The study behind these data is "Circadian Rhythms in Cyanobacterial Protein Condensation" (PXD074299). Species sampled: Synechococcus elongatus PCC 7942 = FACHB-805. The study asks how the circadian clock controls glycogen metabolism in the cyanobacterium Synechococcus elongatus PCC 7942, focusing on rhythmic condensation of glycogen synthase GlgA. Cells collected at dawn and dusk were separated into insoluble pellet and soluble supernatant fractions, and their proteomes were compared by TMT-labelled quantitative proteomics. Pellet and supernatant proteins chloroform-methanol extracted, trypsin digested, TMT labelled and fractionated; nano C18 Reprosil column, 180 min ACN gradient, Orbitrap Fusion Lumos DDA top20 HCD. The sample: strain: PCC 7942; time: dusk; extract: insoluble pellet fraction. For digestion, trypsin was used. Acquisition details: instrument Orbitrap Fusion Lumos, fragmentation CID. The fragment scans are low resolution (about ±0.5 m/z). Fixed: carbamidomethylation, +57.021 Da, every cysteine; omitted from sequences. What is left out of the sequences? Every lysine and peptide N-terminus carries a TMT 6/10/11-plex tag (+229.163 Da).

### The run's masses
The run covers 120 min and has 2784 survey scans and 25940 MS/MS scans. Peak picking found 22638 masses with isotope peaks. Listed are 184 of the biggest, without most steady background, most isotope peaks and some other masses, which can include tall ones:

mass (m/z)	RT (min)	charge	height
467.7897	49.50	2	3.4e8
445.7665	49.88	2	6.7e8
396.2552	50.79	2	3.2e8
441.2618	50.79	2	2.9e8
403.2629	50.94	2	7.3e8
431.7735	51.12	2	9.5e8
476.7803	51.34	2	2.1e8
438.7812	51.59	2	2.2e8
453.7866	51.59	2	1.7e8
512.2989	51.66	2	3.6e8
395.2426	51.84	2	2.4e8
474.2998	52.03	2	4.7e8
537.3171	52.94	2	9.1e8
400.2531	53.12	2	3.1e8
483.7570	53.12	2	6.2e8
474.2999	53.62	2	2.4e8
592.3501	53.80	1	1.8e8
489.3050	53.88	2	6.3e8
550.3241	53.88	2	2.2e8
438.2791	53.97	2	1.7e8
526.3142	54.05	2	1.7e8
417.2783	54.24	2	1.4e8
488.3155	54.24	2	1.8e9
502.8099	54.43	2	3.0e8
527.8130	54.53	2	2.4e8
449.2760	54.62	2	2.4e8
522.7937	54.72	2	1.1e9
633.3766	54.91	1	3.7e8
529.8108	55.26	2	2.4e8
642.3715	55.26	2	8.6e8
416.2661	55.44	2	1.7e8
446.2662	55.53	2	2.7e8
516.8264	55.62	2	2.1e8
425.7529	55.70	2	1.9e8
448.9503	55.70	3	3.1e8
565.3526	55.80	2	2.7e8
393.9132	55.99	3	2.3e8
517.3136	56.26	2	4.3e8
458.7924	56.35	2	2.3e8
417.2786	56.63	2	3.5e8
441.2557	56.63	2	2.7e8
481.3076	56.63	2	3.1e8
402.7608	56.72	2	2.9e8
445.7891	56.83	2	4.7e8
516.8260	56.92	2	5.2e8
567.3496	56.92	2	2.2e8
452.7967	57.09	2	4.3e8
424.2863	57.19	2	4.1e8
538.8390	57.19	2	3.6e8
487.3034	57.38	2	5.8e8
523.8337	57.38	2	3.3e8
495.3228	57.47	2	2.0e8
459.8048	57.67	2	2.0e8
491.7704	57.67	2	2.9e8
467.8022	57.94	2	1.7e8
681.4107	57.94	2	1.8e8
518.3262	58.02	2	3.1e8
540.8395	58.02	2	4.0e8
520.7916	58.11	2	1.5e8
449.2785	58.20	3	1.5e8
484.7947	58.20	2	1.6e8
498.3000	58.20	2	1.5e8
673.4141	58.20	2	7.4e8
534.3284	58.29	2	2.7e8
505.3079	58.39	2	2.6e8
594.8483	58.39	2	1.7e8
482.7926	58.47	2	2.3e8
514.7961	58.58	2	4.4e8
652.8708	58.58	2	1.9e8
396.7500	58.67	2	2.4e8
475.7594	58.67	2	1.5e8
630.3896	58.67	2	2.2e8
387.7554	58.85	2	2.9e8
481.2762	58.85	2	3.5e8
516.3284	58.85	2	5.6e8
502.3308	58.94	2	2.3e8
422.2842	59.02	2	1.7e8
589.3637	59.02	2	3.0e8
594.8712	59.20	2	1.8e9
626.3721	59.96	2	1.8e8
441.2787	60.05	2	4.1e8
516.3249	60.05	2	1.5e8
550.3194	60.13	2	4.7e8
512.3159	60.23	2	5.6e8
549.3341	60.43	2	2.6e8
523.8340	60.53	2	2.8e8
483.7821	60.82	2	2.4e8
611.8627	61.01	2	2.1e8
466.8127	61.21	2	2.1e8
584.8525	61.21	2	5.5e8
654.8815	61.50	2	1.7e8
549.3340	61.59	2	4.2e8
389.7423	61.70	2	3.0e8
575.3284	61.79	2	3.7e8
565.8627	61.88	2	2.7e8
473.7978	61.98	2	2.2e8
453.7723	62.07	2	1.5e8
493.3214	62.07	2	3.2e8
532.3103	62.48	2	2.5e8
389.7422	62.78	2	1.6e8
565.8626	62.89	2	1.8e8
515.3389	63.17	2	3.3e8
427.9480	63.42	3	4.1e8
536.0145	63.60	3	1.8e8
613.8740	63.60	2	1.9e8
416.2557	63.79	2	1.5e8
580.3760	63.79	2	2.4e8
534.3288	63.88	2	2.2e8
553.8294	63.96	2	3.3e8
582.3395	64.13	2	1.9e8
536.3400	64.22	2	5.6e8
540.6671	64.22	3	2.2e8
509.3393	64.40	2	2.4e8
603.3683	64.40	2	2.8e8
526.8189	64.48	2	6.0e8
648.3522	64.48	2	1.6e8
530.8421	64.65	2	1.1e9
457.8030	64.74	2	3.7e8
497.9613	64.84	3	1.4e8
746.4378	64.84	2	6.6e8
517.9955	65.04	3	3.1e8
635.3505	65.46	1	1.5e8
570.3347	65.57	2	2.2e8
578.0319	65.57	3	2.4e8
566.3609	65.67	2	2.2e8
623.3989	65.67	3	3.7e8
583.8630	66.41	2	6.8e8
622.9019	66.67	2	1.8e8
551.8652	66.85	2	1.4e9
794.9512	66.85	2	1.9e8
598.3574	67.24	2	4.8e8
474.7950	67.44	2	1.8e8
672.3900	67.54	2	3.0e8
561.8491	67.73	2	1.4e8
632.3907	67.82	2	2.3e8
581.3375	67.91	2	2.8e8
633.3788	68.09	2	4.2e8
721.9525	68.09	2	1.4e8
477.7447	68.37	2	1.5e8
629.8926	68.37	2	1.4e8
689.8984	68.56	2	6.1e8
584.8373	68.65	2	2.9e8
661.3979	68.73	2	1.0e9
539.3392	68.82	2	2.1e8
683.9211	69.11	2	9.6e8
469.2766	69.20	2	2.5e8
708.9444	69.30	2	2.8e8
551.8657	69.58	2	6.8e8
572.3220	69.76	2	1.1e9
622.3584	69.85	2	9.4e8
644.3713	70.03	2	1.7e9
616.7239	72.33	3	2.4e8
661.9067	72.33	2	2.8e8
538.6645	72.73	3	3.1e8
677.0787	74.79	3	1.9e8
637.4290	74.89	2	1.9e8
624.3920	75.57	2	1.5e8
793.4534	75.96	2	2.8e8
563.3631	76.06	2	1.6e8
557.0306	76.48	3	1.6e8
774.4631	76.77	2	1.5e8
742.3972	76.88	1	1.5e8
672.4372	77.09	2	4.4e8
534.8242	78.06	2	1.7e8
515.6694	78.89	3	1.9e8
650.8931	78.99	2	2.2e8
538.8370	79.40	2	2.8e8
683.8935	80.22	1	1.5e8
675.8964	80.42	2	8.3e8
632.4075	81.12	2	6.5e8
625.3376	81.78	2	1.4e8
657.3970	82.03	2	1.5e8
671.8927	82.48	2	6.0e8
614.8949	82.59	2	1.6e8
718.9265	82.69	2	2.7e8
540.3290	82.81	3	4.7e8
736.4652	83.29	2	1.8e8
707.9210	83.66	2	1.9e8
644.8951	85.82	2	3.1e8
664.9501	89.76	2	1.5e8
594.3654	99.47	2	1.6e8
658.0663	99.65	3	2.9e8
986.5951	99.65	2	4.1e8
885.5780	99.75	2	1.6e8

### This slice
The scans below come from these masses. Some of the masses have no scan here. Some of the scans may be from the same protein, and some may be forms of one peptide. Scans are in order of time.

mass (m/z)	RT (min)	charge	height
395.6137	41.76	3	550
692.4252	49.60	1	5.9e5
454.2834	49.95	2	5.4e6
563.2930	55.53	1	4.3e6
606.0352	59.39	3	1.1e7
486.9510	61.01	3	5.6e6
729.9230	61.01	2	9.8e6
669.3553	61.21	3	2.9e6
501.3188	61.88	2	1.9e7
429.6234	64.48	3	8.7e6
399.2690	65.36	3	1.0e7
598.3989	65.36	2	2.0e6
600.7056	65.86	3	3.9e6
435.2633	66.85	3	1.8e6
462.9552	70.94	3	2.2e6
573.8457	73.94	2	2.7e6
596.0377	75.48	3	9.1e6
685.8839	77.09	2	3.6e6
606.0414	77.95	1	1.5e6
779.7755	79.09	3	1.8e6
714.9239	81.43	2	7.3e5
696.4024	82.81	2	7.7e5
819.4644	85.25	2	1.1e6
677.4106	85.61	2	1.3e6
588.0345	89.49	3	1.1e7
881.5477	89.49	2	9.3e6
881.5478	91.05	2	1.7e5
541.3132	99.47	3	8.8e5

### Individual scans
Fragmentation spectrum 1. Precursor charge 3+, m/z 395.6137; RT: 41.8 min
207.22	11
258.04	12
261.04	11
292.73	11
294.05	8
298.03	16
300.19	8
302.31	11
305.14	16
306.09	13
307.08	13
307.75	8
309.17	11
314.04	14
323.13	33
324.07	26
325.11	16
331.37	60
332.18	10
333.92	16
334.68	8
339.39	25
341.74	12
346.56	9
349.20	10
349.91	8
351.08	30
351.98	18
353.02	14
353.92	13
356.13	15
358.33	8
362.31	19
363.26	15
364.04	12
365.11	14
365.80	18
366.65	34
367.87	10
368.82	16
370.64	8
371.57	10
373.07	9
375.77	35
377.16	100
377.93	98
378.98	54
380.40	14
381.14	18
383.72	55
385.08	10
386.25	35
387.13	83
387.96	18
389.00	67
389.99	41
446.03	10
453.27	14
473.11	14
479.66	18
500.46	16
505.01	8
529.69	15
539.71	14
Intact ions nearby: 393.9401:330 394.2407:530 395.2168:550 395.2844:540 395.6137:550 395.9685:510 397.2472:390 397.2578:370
Ions assigned: none made
Candidate: no reliable match

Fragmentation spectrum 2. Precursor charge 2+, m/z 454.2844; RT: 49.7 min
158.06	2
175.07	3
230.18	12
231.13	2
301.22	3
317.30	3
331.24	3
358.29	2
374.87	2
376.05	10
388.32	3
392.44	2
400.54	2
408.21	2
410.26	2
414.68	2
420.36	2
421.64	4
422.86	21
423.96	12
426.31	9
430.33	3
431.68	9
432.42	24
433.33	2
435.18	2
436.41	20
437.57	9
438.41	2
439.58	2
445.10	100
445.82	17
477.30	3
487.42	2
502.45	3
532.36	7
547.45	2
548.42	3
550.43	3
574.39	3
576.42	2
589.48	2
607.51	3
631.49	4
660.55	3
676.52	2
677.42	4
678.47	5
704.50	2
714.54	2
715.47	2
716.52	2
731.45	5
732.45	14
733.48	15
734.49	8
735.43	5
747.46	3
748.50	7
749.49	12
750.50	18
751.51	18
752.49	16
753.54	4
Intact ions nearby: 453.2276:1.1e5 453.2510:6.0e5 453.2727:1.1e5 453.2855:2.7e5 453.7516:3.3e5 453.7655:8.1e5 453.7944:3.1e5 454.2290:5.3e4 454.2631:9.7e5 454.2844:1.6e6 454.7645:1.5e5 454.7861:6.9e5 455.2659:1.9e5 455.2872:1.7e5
Ions assigned: none made
Candidate: no reliable match

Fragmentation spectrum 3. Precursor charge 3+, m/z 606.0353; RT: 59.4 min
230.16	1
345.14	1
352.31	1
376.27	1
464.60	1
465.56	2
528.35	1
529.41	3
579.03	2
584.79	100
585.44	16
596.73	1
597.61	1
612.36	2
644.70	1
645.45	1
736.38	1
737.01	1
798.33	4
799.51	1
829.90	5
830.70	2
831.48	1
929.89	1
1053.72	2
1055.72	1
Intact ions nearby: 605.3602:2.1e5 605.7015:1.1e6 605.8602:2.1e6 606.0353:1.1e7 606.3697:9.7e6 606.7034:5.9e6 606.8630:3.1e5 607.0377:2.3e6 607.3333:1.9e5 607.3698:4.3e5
Ions assigned: 465.56 [y4(2+)], 529.41 [b3 +DAL]
Candidate: DALPNM[+15.9949]PVKK
ID confidence: 0.90
Protein: Large ribosomal subunit protein uL14 (rplN, Q31L17)

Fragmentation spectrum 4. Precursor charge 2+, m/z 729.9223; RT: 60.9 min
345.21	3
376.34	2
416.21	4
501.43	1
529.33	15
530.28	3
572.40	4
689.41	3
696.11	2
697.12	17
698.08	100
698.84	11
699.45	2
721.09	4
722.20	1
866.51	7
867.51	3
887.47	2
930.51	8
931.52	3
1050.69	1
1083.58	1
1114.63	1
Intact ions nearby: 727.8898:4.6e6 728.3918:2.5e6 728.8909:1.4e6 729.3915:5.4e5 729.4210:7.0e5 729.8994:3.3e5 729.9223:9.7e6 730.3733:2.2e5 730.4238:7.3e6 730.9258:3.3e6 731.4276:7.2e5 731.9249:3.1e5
Ions assigned: 376.34 [y1 +K], 572.40 [y3 +PV], 930.51 [y6 +PNM[+15.9949]], 1114.63 [y8 +AL], 345.21 [b1 +D], 416.21 [b2 +A], 529.33 [b3 +L], 887.47 [b6 +PNM[+15.9949]], 1083.58 [b8 +PV], 721.09 [parent-18(2+)], 530.28 [b3+i], 931.52 [y6+i]
Candidate: DALPNM[+15.9949]PVK
ID confidence: 0.99
Protein: Large ribosomal subunit protein uL14 (rplN, Q31L17)

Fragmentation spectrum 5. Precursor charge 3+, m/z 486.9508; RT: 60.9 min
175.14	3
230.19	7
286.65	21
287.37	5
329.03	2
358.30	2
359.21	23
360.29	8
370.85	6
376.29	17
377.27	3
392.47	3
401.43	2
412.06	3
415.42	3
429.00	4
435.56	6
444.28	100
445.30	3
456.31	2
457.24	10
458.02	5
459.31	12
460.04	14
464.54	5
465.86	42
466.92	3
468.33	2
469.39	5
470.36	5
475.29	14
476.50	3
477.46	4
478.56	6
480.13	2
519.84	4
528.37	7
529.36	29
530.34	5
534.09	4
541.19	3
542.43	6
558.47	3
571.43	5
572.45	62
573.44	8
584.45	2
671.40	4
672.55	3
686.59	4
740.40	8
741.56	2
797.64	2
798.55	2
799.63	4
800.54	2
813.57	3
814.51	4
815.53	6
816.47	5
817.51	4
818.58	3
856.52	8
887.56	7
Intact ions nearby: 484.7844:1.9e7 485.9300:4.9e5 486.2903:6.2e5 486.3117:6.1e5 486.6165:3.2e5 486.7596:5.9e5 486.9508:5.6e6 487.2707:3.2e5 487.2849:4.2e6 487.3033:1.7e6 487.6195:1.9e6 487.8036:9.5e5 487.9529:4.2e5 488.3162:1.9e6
The same neutral mass as scan 4, in a different charge state and at about the same time. Recurring here: scan 4's b3, b6, y1 and y3.
Ions assigned: 376.29 [y1 +K], 475.29 [y2 +V], 572.45 [y3 +P], 286.65 [y3(2+)], 465.86 [y6(2+) +PNM[+15.9949]], 529.36 [b3 +DAL], 740.40 [b5 +PN], 887.56 [b6 +M[+15.9949]], 444.28 [b6(2+)], 358.30 [y1-18], 359.21 [y1-17], 377.27 [y1+i], 530.34 [b3+i], 573.44 [y3+i], 741.56 [b5+i]
Candidate: DALPNM[+15.9949]PVK
ID confidence: 0.99
Protein: Large ribosomal subunit protein uL14 (rplN, Q31L17)

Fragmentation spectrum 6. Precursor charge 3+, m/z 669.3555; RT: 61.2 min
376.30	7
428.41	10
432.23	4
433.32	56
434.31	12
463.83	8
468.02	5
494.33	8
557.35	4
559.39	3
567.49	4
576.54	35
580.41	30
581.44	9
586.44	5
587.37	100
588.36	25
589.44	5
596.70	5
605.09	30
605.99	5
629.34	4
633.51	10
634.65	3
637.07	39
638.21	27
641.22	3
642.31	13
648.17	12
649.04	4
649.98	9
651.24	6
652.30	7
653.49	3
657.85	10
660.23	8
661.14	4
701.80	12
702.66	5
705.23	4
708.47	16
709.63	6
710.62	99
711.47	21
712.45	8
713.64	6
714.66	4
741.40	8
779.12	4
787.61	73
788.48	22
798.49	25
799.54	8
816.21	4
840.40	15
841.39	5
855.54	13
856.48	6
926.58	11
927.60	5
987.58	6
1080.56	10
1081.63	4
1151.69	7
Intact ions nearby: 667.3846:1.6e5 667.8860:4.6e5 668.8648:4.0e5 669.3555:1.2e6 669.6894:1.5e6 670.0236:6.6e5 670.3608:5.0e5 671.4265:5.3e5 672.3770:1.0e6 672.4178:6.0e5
Ions assigned: 376.30 [y1 +K], 433.32 [y2 +G], 580.41 [y3 +F], 708.47 [y4 +Q], 855.54 [y5 +M[+15.9949]], 428.41 [y5(2+)], 926.58 [y6 +A], 463.83 [y6(2+)], 605.09 [y9(2+) +PGQ], 633.51 [y10(2+) +G], 710.62 [y12(2+) +PG], 587.37 [b4], 741.40 [b6 +PG], 798.49 [b7 +G], 1080.56 [b10 +PGQ], 1151.69 [b11 +A], 576.54 [b11(2+)], 649.98 [b12(2+) +M[+15.9949]], 787.61 [b14(2+) +QF], 559.39 [a4], 434.31 [y2+i], 581.44 [y3+i], 588.36 [b4+i], 709.63 [y4+i], 799.54 [b7+i], 856.48 [y5+i], 927.60 [y6+i], 1081.63 [b10+i]
Candidate: SGNVPGGPGQAM[+15.9949]QFGK
ID confidence: 0.99
Protein: ATP-dependent zinc metalloprotease FtsH (ftsH, Q31PP7)

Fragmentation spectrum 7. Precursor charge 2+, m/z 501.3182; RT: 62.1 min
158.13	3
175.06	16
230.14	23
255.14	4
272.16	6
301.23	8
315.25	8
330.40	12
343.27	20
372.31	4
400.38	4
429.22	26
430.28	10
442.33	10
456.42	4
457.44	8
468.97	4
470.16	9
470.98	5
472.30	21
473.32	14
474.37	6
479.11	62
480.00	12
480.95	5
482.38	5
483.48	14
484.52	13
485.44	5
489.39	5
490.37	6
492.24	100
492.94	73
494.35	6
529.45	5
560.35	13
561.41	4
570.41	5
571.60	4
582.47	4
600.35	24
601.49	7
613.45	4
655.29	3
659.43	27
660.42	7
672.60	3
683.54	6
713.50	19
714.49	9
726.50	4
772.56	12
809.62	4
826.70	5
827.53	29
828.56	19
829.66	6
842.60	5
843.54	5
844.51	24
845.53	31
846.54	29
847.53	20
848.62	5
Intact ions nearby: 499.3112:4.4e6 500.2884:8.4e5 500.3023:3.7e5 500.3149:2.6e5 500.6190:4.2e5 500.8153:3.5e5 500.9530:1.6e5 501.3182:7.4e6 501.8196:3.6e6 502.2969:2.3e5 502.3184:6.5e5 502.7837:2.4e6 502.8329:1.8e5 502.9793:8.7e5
Ions assigned: 175.06 [y1 +R], 473.32 [y4 +AIN], 560.35 [y5 +S], 659.43 [y6 +V], 330.40 [y6(2+)], 343.27 [b1 +L], 442.33 [b2 +V], 529.45 [b3 +S], 600.35 [b4 +A], 713.50 [b5 +I], 827.53 [b6 +N], 158.13 [y1-17], 582.47 [b4-18], 809.62 [b6-18], 315.25 [a1], 492.24 [parent-18(2+)], 474.37 [y4+i], 561.41 [y5+i], 601.49 [b4+i], 660.42 [y6+i], 714.49 [b5+i], 828.56 [b6+i]
Candidate: LVSAINR
ID confidence: 0.85
Protein: 2,3-bisphosphoglycerate-independent phosphoglycerate mutase (gpmI, Q31R18)

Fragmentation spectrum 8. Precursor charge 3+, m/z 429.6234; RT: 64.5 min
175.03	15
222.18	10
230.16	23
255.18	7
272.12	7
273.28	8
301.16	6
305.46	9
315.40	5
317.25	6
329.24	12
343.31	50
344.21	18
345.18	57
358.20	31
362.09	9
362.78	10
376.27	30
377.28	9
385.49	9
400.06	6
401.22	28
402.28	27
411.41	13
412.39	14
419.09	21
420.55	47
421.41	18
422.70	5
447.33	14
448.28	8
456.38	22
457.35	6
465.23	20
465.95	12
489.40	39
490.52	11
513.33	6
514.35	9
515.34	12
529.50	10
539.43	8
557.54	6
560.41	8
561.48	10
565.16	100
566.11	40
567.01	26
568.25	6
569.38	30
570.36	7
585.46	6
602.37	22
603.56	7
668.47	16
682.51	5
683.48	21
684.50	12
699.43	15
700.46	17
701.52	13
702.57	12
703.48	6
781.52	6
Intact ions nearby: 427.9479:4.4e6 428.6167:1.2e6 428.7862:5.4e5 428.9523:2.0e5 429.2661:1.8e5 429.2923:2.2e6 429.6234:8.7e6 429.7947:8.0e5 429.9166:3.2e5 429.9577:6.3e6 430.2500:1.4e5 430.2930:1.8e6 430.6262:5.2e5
Ions assigned: 376.27 [y1 +K], 489.40 [y2 +L], 602.37 [y3 +I], 422.70 [y5(2+) +LE], 222.18 [b2(2+) +GR], 343.31 [b4(2+) +LE], 400.06 [b5(2+) +I], 456.38 [b6(2+) +L], 358.20 [y1-18], 585.46 [y3-17], 539.43 [b3-17], 781.52 [b5-17], 377.28 [y1+i], 490.52 [y2+i], 603.56 [y3+i]
Candidate: GRLEILK
ID confidence: 0.90
Other possibilities: EAVRILK 0.05
Protein: ATP-dependent zinc metalloprotease FtsH (ftsH, Q31PP7)

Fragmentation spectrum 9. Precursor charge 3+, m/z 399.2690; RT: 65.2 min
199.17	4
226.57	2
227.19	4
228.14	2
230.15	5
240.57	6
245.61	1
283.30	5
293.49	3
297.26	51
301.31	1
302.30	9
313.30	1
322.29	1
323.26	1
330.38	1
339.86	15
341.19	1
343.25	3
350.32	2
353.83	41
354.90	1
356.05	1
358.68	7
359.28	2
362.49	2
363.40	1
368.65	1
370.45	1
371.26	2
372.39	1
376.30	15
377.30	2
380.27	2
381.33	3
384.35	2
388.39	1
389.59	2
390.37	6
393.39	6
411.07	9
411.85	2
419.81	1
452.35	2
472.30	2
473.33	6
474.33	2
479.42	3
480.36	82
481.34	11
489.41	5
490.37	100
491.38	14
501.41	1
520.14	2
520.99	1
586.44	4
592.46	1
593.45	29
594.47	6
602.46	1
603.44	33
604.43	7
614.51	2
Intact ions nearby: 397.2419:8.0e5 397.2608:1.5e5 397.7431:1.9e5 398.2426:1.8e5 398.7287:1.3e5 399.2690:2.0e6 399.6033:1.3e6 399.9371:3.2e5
Ions assigned: 376.30 [y1 +K], 489.41 [y2 +L], 480.36 [b2 +HL], 411.07 [b6(2+)], 377.30 [y1+i], 481.34 [b2+i]
Candidate: HLGGLLK
ID confidence: 0.85
Protein: 2,3-bisphosphoglycerate-independent phosphoglycerate mutase (gpmI, Q31R18)

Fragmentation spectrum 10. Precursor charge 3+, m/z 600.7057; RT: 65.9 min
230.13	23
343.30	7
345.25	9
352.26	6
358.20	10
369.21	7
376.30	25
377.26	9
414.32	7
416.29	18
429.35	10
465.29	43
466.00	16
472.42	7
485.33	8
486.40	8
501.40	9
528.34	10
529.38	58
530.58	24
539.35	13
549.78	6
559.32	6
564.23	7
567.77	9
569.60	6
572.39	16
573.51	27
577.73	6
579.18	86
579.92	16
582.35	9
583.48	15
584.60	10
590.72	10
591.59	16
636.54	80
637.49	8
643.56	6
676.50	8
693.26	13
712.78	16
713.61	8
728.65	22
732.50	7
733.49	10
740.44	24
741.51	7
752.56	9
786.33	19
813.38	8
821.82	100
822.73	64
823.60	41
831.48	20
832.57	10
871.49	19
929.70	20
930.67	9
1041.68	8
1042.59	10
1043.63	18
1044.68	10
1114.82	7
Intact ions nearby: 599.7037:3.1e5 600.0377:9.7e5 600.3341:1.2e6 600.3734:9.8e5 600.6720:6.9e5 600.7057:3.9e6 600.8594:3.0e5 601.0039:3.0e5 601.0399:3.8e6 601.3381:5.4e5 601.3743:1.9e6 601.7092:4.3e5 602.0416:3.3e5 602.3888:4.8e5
Against scan 5, the neutral mass is about 341.26 Da heavier. Shared peaks include scan 5's b3, b5 and y1. Moved by the same mass, divided by the ion's charge: scan 5's y6(2+) to 636.54 (y7(2+) here).
Ions assigned: 376.30 [y1 +K], 733.49 [y2 +K], 929.70 [y4 +PV], 465.29 [y4(2+)], 636.54 [y7(2+) +PNM], 693.26 [y8(2+) +L], 728.65 [y9(2+) +A], 345.25 [b1 +D], 416.29 [b2 +A], 529.38 [b3 +L], 740.44 [b5 +PN], 871.49 [b6 +M], 501.40 [a3], 377.26 [y1+i], 741.51 [b5+i], 930.67 [y4+i]
Candidate: DALPNMPVKK
ID confidence: 0.99
Protein: Large ribosomal subunit protein uL14 (rplN, Q31L17)

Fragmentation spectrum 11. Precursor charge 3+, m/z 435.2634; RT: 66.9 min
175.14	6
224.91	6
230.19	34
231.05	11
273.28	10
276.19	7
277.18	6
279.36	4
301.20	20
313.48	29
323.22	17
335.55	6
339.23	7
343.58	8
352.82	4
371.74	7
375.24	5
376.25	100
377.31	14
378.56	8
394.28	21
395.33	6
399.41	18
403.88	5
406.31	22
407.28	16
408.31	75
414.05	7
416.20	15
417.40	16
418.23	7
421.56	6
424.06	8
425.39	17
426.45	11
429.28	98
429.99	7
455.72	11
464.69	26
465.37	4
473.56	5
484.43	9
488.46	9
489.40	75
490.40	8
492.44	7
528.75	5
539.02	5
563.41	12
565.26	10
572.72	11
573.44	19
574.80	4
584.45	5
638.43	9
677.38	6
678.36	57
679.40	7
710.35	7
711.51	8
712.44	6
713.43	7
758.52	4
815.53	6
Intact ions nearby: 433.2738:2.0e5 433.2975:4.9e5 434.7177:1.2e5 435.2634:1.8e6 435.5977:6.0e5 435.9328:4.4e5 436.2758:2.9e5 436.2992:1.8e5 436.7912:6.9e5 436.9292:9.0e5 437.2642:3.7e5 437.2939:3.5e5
Ions assigned: 376.25 [y1 +K], 489.40 [y2 +L], 416.20 [b2 +SV], 563.41 [b3 +F], 678.36 [b4 +D], 815.53 [b5 +H], 408.31 [b5(2+)], 464.69 [b6(2+) +L], 399.41 [b5-18(2+)], 455.72 [b6-18(2+)], 429.28 [parent-18(3+)], 377.31 [y1+i], 490.40 [y2+i], 679.40 [b4+i]
Candidate: SVFDHLK
ID confidence: 0.98
Protein: Cyclic nucleotide-binding domain (cNMP-BD) protein (Synpcc7942_0235, Q31RQ2)

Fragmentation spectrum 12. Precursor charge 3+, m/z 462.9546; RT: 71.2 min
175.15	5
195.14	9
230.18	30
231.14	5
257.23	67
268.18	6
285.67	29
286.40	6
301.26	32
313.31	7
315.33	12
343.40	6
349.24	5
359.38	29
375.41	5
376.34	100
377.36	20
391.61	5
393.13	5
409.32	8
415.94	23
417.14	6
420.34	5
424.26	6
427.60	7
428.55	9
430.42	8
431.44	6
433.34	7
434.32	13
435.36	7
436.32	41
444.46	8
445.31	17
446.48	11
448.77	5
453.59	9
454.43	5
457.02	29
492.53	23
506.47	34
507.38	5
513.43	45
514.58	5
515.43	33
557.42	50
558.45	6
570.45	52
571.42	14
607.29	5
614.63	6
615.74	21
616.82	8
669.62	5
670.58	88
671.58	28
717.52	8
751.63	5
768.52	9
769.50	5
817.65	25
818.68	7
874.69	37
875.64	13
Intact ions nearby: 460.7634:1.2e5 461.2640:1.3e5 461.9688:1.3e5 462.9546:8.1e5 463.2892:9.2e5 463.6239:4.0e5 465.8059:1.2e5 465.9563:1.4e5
Ions assigned: 376.34 [y1 +K], 513.43 [y2 +H], 257.23 [y2(2+)], 570.45 [y3 +G], 285.67 [y3(2+)], 717.52 [y4 +F], 415.94 [y5(2+) +L], 557.42 [b3 +DIV], 670.58 [b4 +L], 817.65 [b5 +F], 409.32 [b5(2+)], 874.69 [b6 +G], 506.47 [b7(2+) +H], 430.42 [a2], 359.38 [y4(2+) or y1-17], 377.36 [y1+i], 514.58 [y2+i], 558.45 [b3+i], 571.42 [y3+i], 671.58 [b4+i], 818.68 [b5+i], 875.64 [b6+i]
Candidate: DIVLFGHK
ID confidence: 0.99
Protein: Mo-dependent nitrogenase C-terminal domain-containing protein (Synpcc7942_1141, Q31P48)

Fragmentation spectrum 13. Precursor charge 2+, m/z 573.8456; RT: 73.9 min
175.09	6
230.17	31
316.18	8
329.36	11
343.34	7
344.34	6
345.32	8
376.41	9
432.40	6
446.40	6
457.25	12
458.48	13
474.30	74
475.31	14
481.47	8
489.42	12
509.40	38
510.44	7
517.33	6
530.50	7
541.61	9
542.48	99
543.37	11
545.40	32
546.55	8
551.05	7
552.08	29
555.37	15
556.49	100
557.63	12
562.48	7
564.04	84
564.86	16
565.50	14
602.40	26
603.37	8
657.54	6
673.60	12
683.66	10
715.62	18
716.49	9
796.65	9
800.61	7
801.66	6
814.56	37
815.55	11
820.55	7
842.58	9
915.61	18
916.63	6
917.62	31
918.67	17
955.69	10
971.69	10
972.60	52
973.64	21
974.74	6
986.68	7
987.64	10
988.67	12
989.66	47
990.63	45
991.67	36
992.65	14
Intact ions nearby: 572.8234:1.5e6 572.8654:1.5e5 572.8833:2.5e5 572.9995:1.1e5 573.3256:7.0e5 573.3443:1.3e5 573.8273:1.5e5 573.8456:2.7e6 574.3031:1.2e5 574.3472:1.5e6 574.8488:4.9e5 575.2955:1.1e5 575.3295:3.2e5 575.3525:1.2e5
Ions assigned: 175.09 [y1 +R], 432.40 [y4 +VTG], 545.40 [y5 +L], 820.55 [y7 +FQ], 474.30 [b2 +PF], 602.40 [b3 +Q], 715.62 [b4 +L], 814.56 [b5 +V], 915.61 [b6 +T], 972.60 [b7 +G], 316.18 [y3-17], 955.69 [b7-17], 446.40 [a2], 475.31 [b2+i], 546.55 [y5+i], 603.37 [b3+i], 716.49 [b4+i], 815.55 [b5+i], 916.63 [b6+i], 973.64 [b7+i]
Candidate: PFQLVTGR
ID confidence: 0.99
Protein: S-(hydroxymethyl)glutathione dehydrogenase (Synpcc7942_0459, Q31R28)

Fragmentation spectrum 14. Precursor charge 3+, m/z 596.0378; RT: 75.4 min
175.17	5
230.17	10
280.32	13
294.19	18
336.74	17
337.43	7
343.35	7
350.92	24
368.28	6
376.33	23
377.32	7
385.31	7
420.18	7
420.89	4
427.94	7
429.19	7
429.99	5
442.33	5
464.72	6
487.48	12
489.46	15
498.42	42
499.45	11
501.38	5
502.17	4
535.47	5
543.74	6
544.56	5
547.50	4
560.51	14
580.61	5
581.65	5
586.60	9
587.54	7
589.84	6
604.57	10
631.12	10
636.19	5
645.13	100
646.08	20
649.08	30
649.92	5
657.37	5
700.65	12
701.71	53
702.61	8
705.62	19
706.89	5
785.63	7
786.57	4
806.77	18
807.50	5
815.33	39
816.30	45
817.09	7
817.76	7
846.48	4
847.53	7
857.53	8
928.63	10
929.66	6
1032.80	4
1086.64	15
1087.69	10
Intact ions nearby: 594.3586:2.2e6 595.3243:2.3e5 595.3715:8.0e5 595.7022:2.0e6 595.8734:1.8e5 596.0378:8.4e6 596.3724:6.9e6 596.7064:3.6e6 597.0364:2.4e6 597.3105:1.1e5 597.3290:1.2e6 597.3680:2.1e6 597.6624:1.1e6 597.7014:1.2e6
Ions assigned: 175.17 [y1 +R], 385.31 [y3 +PL], 498.42 [y4 +I], 785.63 [y7 +GTE], 1086.64 [y10 +PGF], 294.19 [b1(2+) +K], 700.65 [b2 +L], 350.92 [b2(2+)], 427.94 [b4(2+) +PG], 501.38 [b5(2+) +F], 580.61 [b7(2+) +GT], 645.13 [b8(2+) +E], 701.71 [b9(2+) +I], 806.77 [b11(2+) +PL], 368.28 [y3-17], 499.45 [y4+i], 786.57 [y7+i], 1087.69 [y10+i]
Candidate: KLPGFGTEIPLR
ID confidence: 0.99
Protein: 2,3-bisphosphoglycerate-independent phosphoglycerate mutase (gpmI, Q31R18)

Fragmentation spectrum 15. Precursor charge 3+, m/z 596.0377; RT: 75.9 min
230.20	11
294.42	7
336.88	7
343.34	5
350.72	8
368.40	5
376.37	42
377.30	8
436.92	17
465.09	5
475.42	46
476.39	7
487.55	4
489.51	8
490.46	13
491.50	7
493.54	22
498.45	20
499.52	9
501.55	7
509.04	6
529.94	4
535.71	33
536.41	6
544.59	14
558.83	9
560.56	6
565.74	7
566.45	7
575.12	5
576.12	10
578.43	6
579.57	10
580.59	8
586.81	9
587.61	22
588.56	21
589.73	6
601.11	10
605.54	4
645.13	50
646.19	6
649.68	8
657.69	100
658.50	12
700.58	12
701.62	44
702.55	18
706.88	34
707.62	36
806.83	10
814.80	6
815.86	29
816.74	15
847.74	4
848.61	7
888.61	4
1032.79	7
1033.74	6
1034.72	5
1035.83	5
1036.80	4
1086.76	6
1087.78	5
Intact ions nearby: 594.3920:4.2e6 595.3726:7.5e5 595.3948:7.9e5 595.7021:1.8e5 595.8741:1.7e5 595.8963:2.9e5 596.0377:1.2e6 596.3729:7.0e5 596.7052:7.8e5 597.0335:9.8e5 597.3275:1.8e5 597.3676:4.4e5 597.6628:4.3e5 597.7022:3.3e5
Same precursor as scan 14. Recurring here: scan 14's b2, b2(2+), b5(2+), b8(2+), b9(2+), b11(2+), y4 and y10.
Ions assigned: 498.45 [y4], 1086.76 [y10], 587.61 [b1 +K], 294.42 [b1(2+)], 700.58 [b2 +L], 350.72 [b2(2+)], 501.55 [b5(2+) +PGF], 529.94 [b6(2+) +G], 645.13 [b8(2+) +TE], 701.62 [b9(2+) +I], 806.83 [b11(2+) +PL], 368.40 [y3-17], 1087.78 [y10+i]
Candidate: KLPGFGTEIPLR
ID confidence: 0.99
Protein: 2,3-bisphosphoglycerate-independent phosphoglycerate mutase (gpmI, Q31R18)

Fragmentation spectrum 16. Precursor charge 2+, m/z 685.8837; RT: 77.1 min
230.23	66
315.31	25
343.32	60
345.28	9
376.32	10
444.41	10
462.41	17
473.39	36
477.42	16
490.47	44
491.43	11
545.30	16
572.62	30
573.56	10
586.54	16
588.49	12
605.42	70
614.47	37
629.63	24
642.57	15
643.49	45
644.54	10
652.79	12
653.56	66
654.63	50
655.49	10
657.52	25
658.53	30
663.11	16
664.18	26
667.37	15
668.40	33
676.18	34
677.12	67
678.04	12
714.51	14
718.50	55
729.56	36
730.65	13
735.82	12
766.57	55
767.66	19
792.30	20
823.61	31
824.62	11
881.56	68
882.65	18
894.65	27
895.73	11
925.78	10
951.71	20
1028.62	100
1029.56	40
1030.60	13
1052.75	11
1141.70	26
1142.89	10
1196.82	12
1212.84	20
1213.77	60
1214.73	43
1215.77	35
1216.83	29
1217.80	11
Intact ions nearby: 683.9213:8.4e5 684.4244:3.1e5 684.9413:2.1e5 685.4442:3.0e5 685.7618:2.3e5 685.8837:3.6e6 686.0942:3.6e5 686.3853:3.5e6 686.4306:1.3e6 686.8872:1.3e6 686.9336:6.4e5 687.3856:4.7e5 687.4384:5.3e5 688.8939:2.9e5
Ions assigned: 477.42 [y5], 605.42 [y7 +GA], 718.50 [y8 +I], 881.56 [y9 +Y], 1028.62 [y10 +F], 343.32 [b1 +L], 490.47 [b2 +F], 653.56 [b3 +Y], 766.57 [b4 +I], 823.61 [b5 +G], 894.65 [b6 +A], 951.71 [b7 +G], 1052.75 [b8 +T], 1196.82 [b10 +SG], 315.31 [a1], 462.41 [a2], 677.12 [parent-18(2+)], 491.43 [b2+i], 767.66 [b4+i], 824.62 [b5+i], 882.65 [y9+i], 895.73 [b6+i], 1029.56 [y10+i]
Candidate: LFYIGAGTSGR
ID confidence: 0.99
Protein: N-acetylmuramic acid 6-phosphate etherase (murQ, O33701)

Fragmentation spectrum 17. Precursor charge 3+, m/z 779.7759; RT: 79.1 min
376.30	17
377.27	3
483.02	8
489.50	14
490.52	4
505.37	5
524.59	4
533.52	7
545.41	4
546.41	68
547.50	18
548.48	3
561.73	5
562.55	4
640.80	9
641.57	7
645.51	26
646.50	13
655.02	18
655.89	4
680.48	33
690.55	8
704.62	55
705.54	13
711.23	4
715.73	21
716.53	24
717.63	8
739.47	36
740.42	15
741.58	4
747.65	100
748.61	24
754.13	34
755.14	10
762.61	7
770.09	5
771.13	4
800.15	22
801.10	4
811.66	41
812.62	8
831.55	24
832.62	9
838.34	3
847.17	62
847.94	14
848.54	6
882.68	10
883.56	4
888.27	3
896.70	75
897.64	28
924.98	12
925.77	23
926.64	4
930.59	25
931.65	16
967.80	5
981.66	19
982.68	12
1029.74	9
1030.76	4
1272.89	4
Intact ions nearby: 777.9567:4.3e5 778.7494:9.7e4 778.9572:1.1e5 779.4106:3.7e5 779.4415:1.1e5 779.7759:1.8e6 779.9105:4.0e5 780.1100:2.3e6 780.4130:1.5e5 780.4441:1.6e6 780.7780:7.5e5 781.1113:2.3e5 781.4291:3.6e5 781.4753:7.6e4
Ions assigned: 376.30 [y1 +K], 489.50 [y2 +L], 546.41 [y3 +G], 645.51 [y4 +V], 716.53 [y5 +A], 831.55 [y6 +D], 930.59 [y7 +V], 1029.74 [y8 +V], 1272.89 [y10 +GW], 800.15 [y13(2+) +PQT], 505.37 [b2 +FQ], 739.47 [b4 +PH], 483.02 [b6(2+) +PQ], 533.52 [b7(2+) +T], 561.73 [b8(2+) +G], 655.02 [b9(2+) +W], 704.62 [b10(2+) +V], 754.13 [b11(2+) +V], 811.66 [b12(2+) +D], 847.17 [b13(2+) +A], 896.70 [b14(2+) +V], 924.98 [b15(2+) +G], 490.52 [y2+i], 547.50 [y3+i], 646.50 [y4+i], 717.63 [y5+i], 740.42 [b4+i], 832.62 [y6+i], 931.65 [y7+i], 1030.76 [y8+i]
Candidate: FQPHPQTGWVVDAVGLK
ID confidence: 0.99
Protein: 3-mercaptopyruvate sulfurtransferase (Synpcc7942_2427, Q31KG2)

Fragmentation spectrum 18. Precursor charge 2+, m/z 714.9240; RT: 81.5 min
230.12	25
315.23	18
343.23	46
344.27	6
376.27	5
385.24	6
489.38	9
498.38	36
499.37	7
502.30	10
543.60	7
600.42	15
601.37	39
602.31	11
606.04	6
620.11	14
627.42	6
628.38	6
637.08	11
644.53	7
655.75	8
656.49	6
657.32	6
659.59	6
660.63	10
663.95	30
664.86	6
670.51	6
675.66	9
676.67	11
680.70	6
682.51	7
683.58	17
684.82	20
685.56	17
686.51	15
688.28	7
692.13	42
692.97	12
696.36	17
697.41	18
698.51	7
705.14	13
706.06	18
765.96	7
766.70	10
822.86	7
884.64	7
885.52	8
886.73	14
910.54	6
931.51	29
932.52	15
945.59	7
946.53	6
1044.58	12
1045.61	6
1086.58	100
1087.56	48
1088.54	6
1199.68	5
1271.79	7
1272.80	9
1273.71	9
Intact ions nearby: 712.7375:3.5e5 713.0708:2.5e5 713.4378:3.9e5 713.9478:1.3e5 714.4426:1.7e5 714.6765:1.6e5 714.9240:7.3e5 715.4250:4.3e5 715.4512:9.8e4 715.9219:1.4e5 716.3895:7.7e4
Against scan 15, the neutral mass is about 357.26 Da lighter. The peaks in common include that scan's y4 and y10. Shifted by that mass: scan 15's b2 to 343.23 (b1 here).
Ions assigned: 385.24 [y3 +PLR], 498.38 [y4 +I], 627.42 [y5 +E], 932.52 [y8 +FGT], 1086.58 [y10 +PG], 343.23 [b1 +L], 644.53 [b4 +PGF], 931.51 [b7 +GTE], 1044.58 [b8 +I], 315.23 [a1], 706.06 [parent-18(2+)], 499.37 [y4+i], 1045.61 [b8+i], 1087.56 [y10+i]
Candidate: LPGFGTEIPLR
ID confidence: 0.99
Protein: 2,3-bisphosphoglycerate-independent phosphoglycerate mutase (gpmI, Q31R18)

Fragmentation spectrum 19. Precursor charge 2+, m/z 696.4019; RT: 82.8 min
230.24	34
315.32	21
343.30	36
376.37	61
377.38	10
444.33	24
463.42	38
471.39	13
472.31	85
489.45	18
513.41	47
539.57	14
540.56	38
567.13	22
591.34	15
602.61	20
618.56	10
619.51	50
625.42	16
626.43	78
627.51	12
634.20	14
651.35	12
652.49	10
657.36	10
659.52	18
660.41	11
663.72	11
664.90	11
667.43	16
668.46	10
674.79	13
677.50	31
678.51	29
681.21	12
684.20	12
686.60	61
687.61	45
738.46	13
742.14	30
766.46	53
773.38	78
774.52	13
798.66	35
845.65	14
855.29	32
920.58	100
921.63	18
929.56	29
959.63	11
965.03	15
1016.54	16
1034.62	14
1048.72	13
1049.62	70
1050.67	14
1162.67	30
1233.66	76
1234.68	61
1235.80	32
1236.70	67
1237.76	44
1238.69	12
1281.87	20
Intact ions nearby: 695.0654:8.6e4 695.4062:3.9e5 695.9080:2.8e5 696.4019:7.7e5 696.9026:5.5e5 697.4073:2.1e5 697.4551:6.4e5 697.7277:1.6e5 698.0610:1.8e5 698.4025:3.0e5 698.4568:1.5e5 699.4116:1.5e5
Ions assigned: 376.37 [y1 +K], 463.42 [y2 +S], 626.43 [y3 +Y], 773.38 [y4 +F], 920.58 [y5 +F], 1049.62 [y6 +E], 343.30 [b1 +L], 472.31 [b2 +E], 619.51 [b3 +F], 766.46 [b4 +F], 929.56 [b5 +Y], 1016.54 [b6 +S], 315.32 [a1], 444.33 [a2], 591.34 [a3], 738.46 [a4], 377.38 [y1+i], 627.51 [y3+i], 774.52 [y4+i], 921.63 [y5+i], 1050.67 [y6+i]
Candidate: LEFFYSK
ID confidence: 0.99
Protein: Penicillin-binding protein 1A (Synpcc7942_2000, Q31LN9)

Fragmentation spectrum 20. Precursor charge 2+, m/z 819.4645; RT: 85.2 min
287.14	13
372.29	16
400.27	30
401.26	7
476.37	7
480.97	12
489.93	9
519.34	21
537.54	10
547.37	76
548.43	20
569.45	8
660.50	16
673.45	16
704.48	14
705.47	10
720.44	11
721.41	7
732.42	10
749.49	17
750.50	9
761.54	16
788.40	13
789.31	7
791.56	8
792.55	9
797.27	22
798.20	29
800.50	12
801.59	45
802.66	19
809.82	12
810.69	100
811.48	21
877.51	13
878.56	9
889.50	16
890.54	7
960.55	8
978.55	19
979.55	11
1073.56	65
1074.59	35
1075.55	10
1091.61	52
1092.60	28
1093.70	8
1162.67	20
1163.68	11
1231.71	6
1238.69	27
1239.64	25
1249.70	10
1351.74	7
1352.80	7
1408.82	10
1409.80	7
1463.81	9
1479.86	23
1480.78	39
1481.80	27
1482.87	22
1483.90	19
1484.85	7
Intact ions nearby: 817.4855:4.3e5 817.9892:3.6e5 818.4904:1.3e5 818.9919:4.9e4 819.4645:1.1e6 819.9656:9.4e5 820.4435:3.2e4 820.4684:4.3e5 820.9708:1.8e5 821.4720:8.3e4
Ions assigned: 476.37 [y4], 660.50 [y6 +IA], 761.54 [y7 +T], 889.50 [y8 +Q], 1091.61 [y9 +W[+15.9949]], 1238.69 [y10 +F], 1351.74 [y11 +L], 287.14 [b1 +G], 400.27 [b2 +L], 749.49 [b4 +FW[+15.9949]], 877.51 [b5 +Q], 978.55 [b6 +T], 1162.67 [b8 +IA], 1249.70 [b9 +S], 1463.81 [b11 +LT], 960.55 [b6-18], 1231.71 [b9-18], 519.34 [a3], 372.29 [a2 or y3-17], 547.37 [y5 or b3], 1073.56 [b7-18 or y9-18], 810.69 [parent-18(2+)], 401.26 [b2+i], 750.50 [b4+i], 878.56 [b5+i], 890.54 [y8+i], 979.55 [b6+i], 1092.60 [y9+i], 1163.68 [b8+i], 1239.64 [y10+i], 1352.80 [y11+i]
Candidate: GLFW[+15.9949]QTIASLTR
ID confidence: 0.55
Protein: Bicarbonate transport system permease protein CmpB (cmpB, Q55106), if the peptide is right

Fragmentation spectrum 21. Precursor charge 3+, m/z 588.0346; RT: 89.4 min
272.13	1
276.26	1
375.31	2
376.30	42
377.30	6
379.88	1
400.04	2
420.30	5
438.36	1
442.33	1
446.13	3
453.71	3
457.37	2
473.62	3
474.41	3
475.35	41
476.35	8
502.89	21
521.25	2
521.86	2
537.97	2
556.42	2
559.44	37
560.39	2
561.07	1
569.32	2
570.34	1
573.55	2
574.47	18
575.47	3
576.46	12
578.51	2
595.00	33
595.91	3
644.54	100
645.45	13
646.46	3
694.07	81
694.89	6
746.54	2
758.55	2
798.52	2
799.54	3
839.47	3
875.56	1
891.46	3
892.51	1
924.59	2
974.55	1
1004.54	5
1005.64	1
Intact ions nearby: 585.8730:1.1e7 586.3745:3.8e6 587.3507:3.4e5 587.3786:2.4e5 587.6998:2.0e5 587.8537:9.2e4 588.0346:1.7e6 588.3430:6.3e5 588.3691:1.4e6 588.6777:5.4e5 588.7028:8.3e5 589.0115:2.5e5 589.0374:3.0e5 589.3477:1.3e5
Ions assigned: 376.30 [y1 +K], 475.35 [y2 +V], 574.47 [y3 +V], 645.45 [y4 +A], 758.55 [y5 +I], 891.46 [b7], 1004.54 [b8 +I], 502.89 [b8(2+)], 559.44 [b9(2+) +I], 595.00 [b10(2+) +A], 644.54 [b11(2+) +V], 694.07 [b12(2+) +V], 457.37 [y2-18], 377.30 [y1+i], 476.35 [y2+i], 575.47 [y3+i], 646.46 [y4+i], 892.51 [b7+i], 1005.64 [b8+i]
Candidate: YAGVGDVIIAVVK
ID confidence: 0.99
Protein: Large ribosomal subunit protein uL14 (rplN, Q31L17)

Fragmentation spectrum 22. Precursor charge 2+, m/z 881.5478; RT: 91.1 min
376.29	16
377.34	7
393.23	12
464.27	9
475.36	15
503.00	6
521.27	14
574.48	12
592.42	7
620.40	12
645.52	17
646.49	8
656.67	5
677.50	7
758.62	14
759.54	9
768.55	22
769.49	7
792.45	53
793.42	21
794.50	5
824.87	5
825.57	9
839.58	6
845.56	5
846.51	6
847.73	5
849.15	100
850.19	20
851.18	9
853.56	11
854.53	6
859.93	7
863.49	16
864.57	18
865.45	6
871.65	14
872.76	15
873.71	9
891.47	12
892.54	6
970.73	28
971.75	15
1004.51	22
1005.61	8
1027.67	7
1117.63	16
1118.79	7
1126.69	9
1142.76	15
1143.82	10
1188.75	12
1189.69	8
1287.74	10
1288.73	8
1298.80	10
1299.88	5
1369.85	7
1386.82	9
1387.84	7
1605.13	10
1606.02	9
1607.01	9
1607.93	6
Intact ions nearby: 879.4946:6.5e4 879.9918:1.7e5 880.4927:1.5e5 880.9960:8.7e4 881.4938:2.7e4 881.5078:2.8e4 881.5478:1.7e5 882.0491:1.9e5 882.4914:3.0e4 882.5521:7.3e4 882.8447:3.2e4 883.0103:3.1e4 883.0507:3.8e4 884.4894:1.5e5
Same neutral mass as scan 21, in a different charge state, but 2 min later. The peaks in common include scan 21's b7, b8, y1, y2, y3, y4 and y5.
Ions assigned: 376.29 [y1 +K], 475.36 [y2 +V], 574.48 [y3 +V], 645.52 [y4 +A], 758.62 [y5 +I], 871.65 [y6 +I], 970.73 [y7 +V], 1142.76 [y9 +GD], 1298.80 [y11 +GV], 1369.85 [y12 +A], 393.23 [b1 +Y], 464.27 [b2 +A], 521.27 [b3 +G], 620.40 [b4 +V], 677.50 [b5 +G], 792.45 [b6 +D], 891.47 [b7 +V], 1004.51 [b8 +I], 1117.63 [b9 +I], 1188.75 [b10 +A], 1287.74 [b11 +V], 1386.82 [b12 +V], 592.42 [a4], 863.49 [a7], 872.76 [parent-18(2+)], 646.49 [y4+i], 759.54 [y5+i], 793.42 [b6+i], 892.54 [b7+i], 971.75 [y7+i], 1005.61 [b8+i], 1118.79 [b9+i], 1143.82 [y9+i], 1189.69 [b10+i], 1288.73 [b11+i], 1299.88 [y11+i], 1387.84 [b12+i]
Candidate: YAGVGDVIIAVVK
ID confidence: 0.99
Protein: Large ribosomal subunit protein uL14 (rplN, Q31L17)

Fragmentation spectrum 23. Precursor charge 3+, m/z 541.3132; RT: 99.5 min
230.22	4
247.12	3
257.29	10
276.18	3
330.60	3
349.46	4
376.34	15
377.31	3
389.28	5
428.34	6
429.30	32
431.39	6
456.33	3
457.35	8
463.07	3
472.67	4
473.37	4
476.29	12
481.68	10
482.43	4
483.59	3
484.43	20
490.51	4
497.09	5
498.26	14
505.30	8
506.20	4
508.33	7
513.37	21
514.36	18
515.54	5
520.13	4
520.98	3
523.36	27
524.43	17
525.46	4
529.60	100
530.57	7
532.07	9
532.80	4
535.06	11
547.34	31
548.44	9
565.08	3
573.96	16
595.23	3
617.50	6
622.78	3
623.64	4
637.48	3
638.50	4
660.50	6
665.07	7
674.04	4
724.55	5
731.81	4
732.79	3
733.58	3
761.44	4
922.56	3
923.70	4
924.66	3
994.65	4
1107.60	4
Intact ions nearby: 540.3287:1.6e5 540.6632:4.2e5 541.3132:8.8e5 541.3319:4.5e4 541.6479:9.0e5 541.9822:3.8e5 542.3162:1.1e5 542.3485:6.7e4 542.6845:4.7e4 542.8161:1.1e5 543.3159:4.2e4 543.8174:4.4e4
Ions assigned: 276.18 [y2 +TR], 389.28 [y3 +L], 476.29 [y4 +S], 660.50 [y6 +IA], 761.44 [y7 +T], 481.68 [b6(2+)], 573.96 [b8(2+) +IA], 617.50 [b9(2+) +S], 674.04 [b10(2+) +L], 724.55 [b11(2+) +T], 529.60 [b7-18(2+) or y9-18(2+)], 547.34 [y5 or b3]
Candidate: GLFWQTIASLTR
ID confidence: 0.99
Protein: Bicarbonate transport system permease protein CmpB (cmpB, Q55106)

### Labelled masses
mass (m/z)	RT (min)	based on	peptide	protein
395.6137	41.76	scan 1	unknown	-
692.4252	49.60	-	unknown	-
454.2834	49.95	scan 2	unknown	-
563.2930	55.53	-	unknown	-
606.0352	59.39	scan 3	DALPNM[+15.9949]PVKK	rplN
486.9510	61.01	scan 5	DALPNM[+15.9949]PVK	rplN
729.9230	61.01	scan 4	DALPNM[+15.9949]PVK	rplN
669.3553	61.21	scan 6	SGNVPGGPGQAM[+15.9949]QFGK	ftsH
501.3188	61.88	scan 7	LVSAINR	gpmI
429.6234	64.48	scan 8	GRLEILK	ftsH
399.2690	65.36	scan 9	HLGGLLK	gpmI
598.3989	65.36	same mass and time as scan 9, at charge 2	HLGGLLK	gpmI
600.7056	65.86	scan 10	DALPNMPVKK	rplN
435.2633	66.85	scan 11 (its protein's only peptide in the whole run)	SVFDHLK	Cyclic nucleotide-binding domain (cNMP-BD) protein (Q31RQ2) (rests on one peptide)
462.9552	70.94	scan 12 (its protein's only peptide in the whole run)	DIVLFGHK	Mo-dependent nitrogenase C-terminal domain-containing protein (Q31P48) (rests on one peptide)
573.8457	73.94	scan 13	PFQLVTGR	S-(hydroxymethyl)glutathione dehydrogenase (Q31R28)
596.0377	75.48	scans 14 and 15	KLPGFGTEIPLR	gpmI
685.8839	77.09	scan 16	LFYIGAGTSGR	murQ
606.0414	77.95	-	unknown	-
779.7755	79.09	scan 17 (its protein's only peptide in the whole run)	FQPHPQTGWVVDAVGLK	3-mercaptopyruvate sulfurtransferase (Q31KG2) (rests on one peptide)
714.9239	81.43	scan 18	LPGFGTEIPLR	gpmI
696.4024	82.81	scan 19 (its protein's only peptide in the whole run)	LEFFYSK	Penicillin-binding protein 1A (Q31LN9) (rests on one peptide)
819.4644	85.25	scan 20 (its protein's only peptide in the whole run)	GLFW[+15.9949]QTIASLTR (uncertain)	cmpB, if the peptide is right (rests on one peptide)
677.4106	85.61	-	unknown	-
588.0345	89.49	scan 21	YAGVGDVIIAVVK	rplN
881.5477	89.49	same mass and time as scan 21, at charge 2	YAGVGDVIIAVVK	rplN
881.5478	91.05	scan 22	YAGVGDVIIAVVK	rplN
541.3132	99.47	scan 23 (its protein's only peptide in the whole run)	GLFWQTIASLTR	cmpB (rests on one peptide)

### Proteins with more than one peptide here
- Scans 3, 4, 5, 10, 21 and 22: 3 peptides of Large ribosomal subunit protein uL14 (rplN, Q31L17). These scans cover residues 31-53 of its 121 residues.
- Scans 6 and 8: 2 peptides of ATP-dependent zinc metalloprotease FtsH (ftsH, Q31PP7). These scans cover residues 143-158 and 348-354 of its 630 residues.
- Scans 7, 9, 14, 15 and 18: 4 peptides of 2,3-bisphosphoglycerate-independent phosphoglycerate mutase (gpmI, Q31R18). These scans cover residues 131-137, 423-429 and 473-484 of its 532 residues.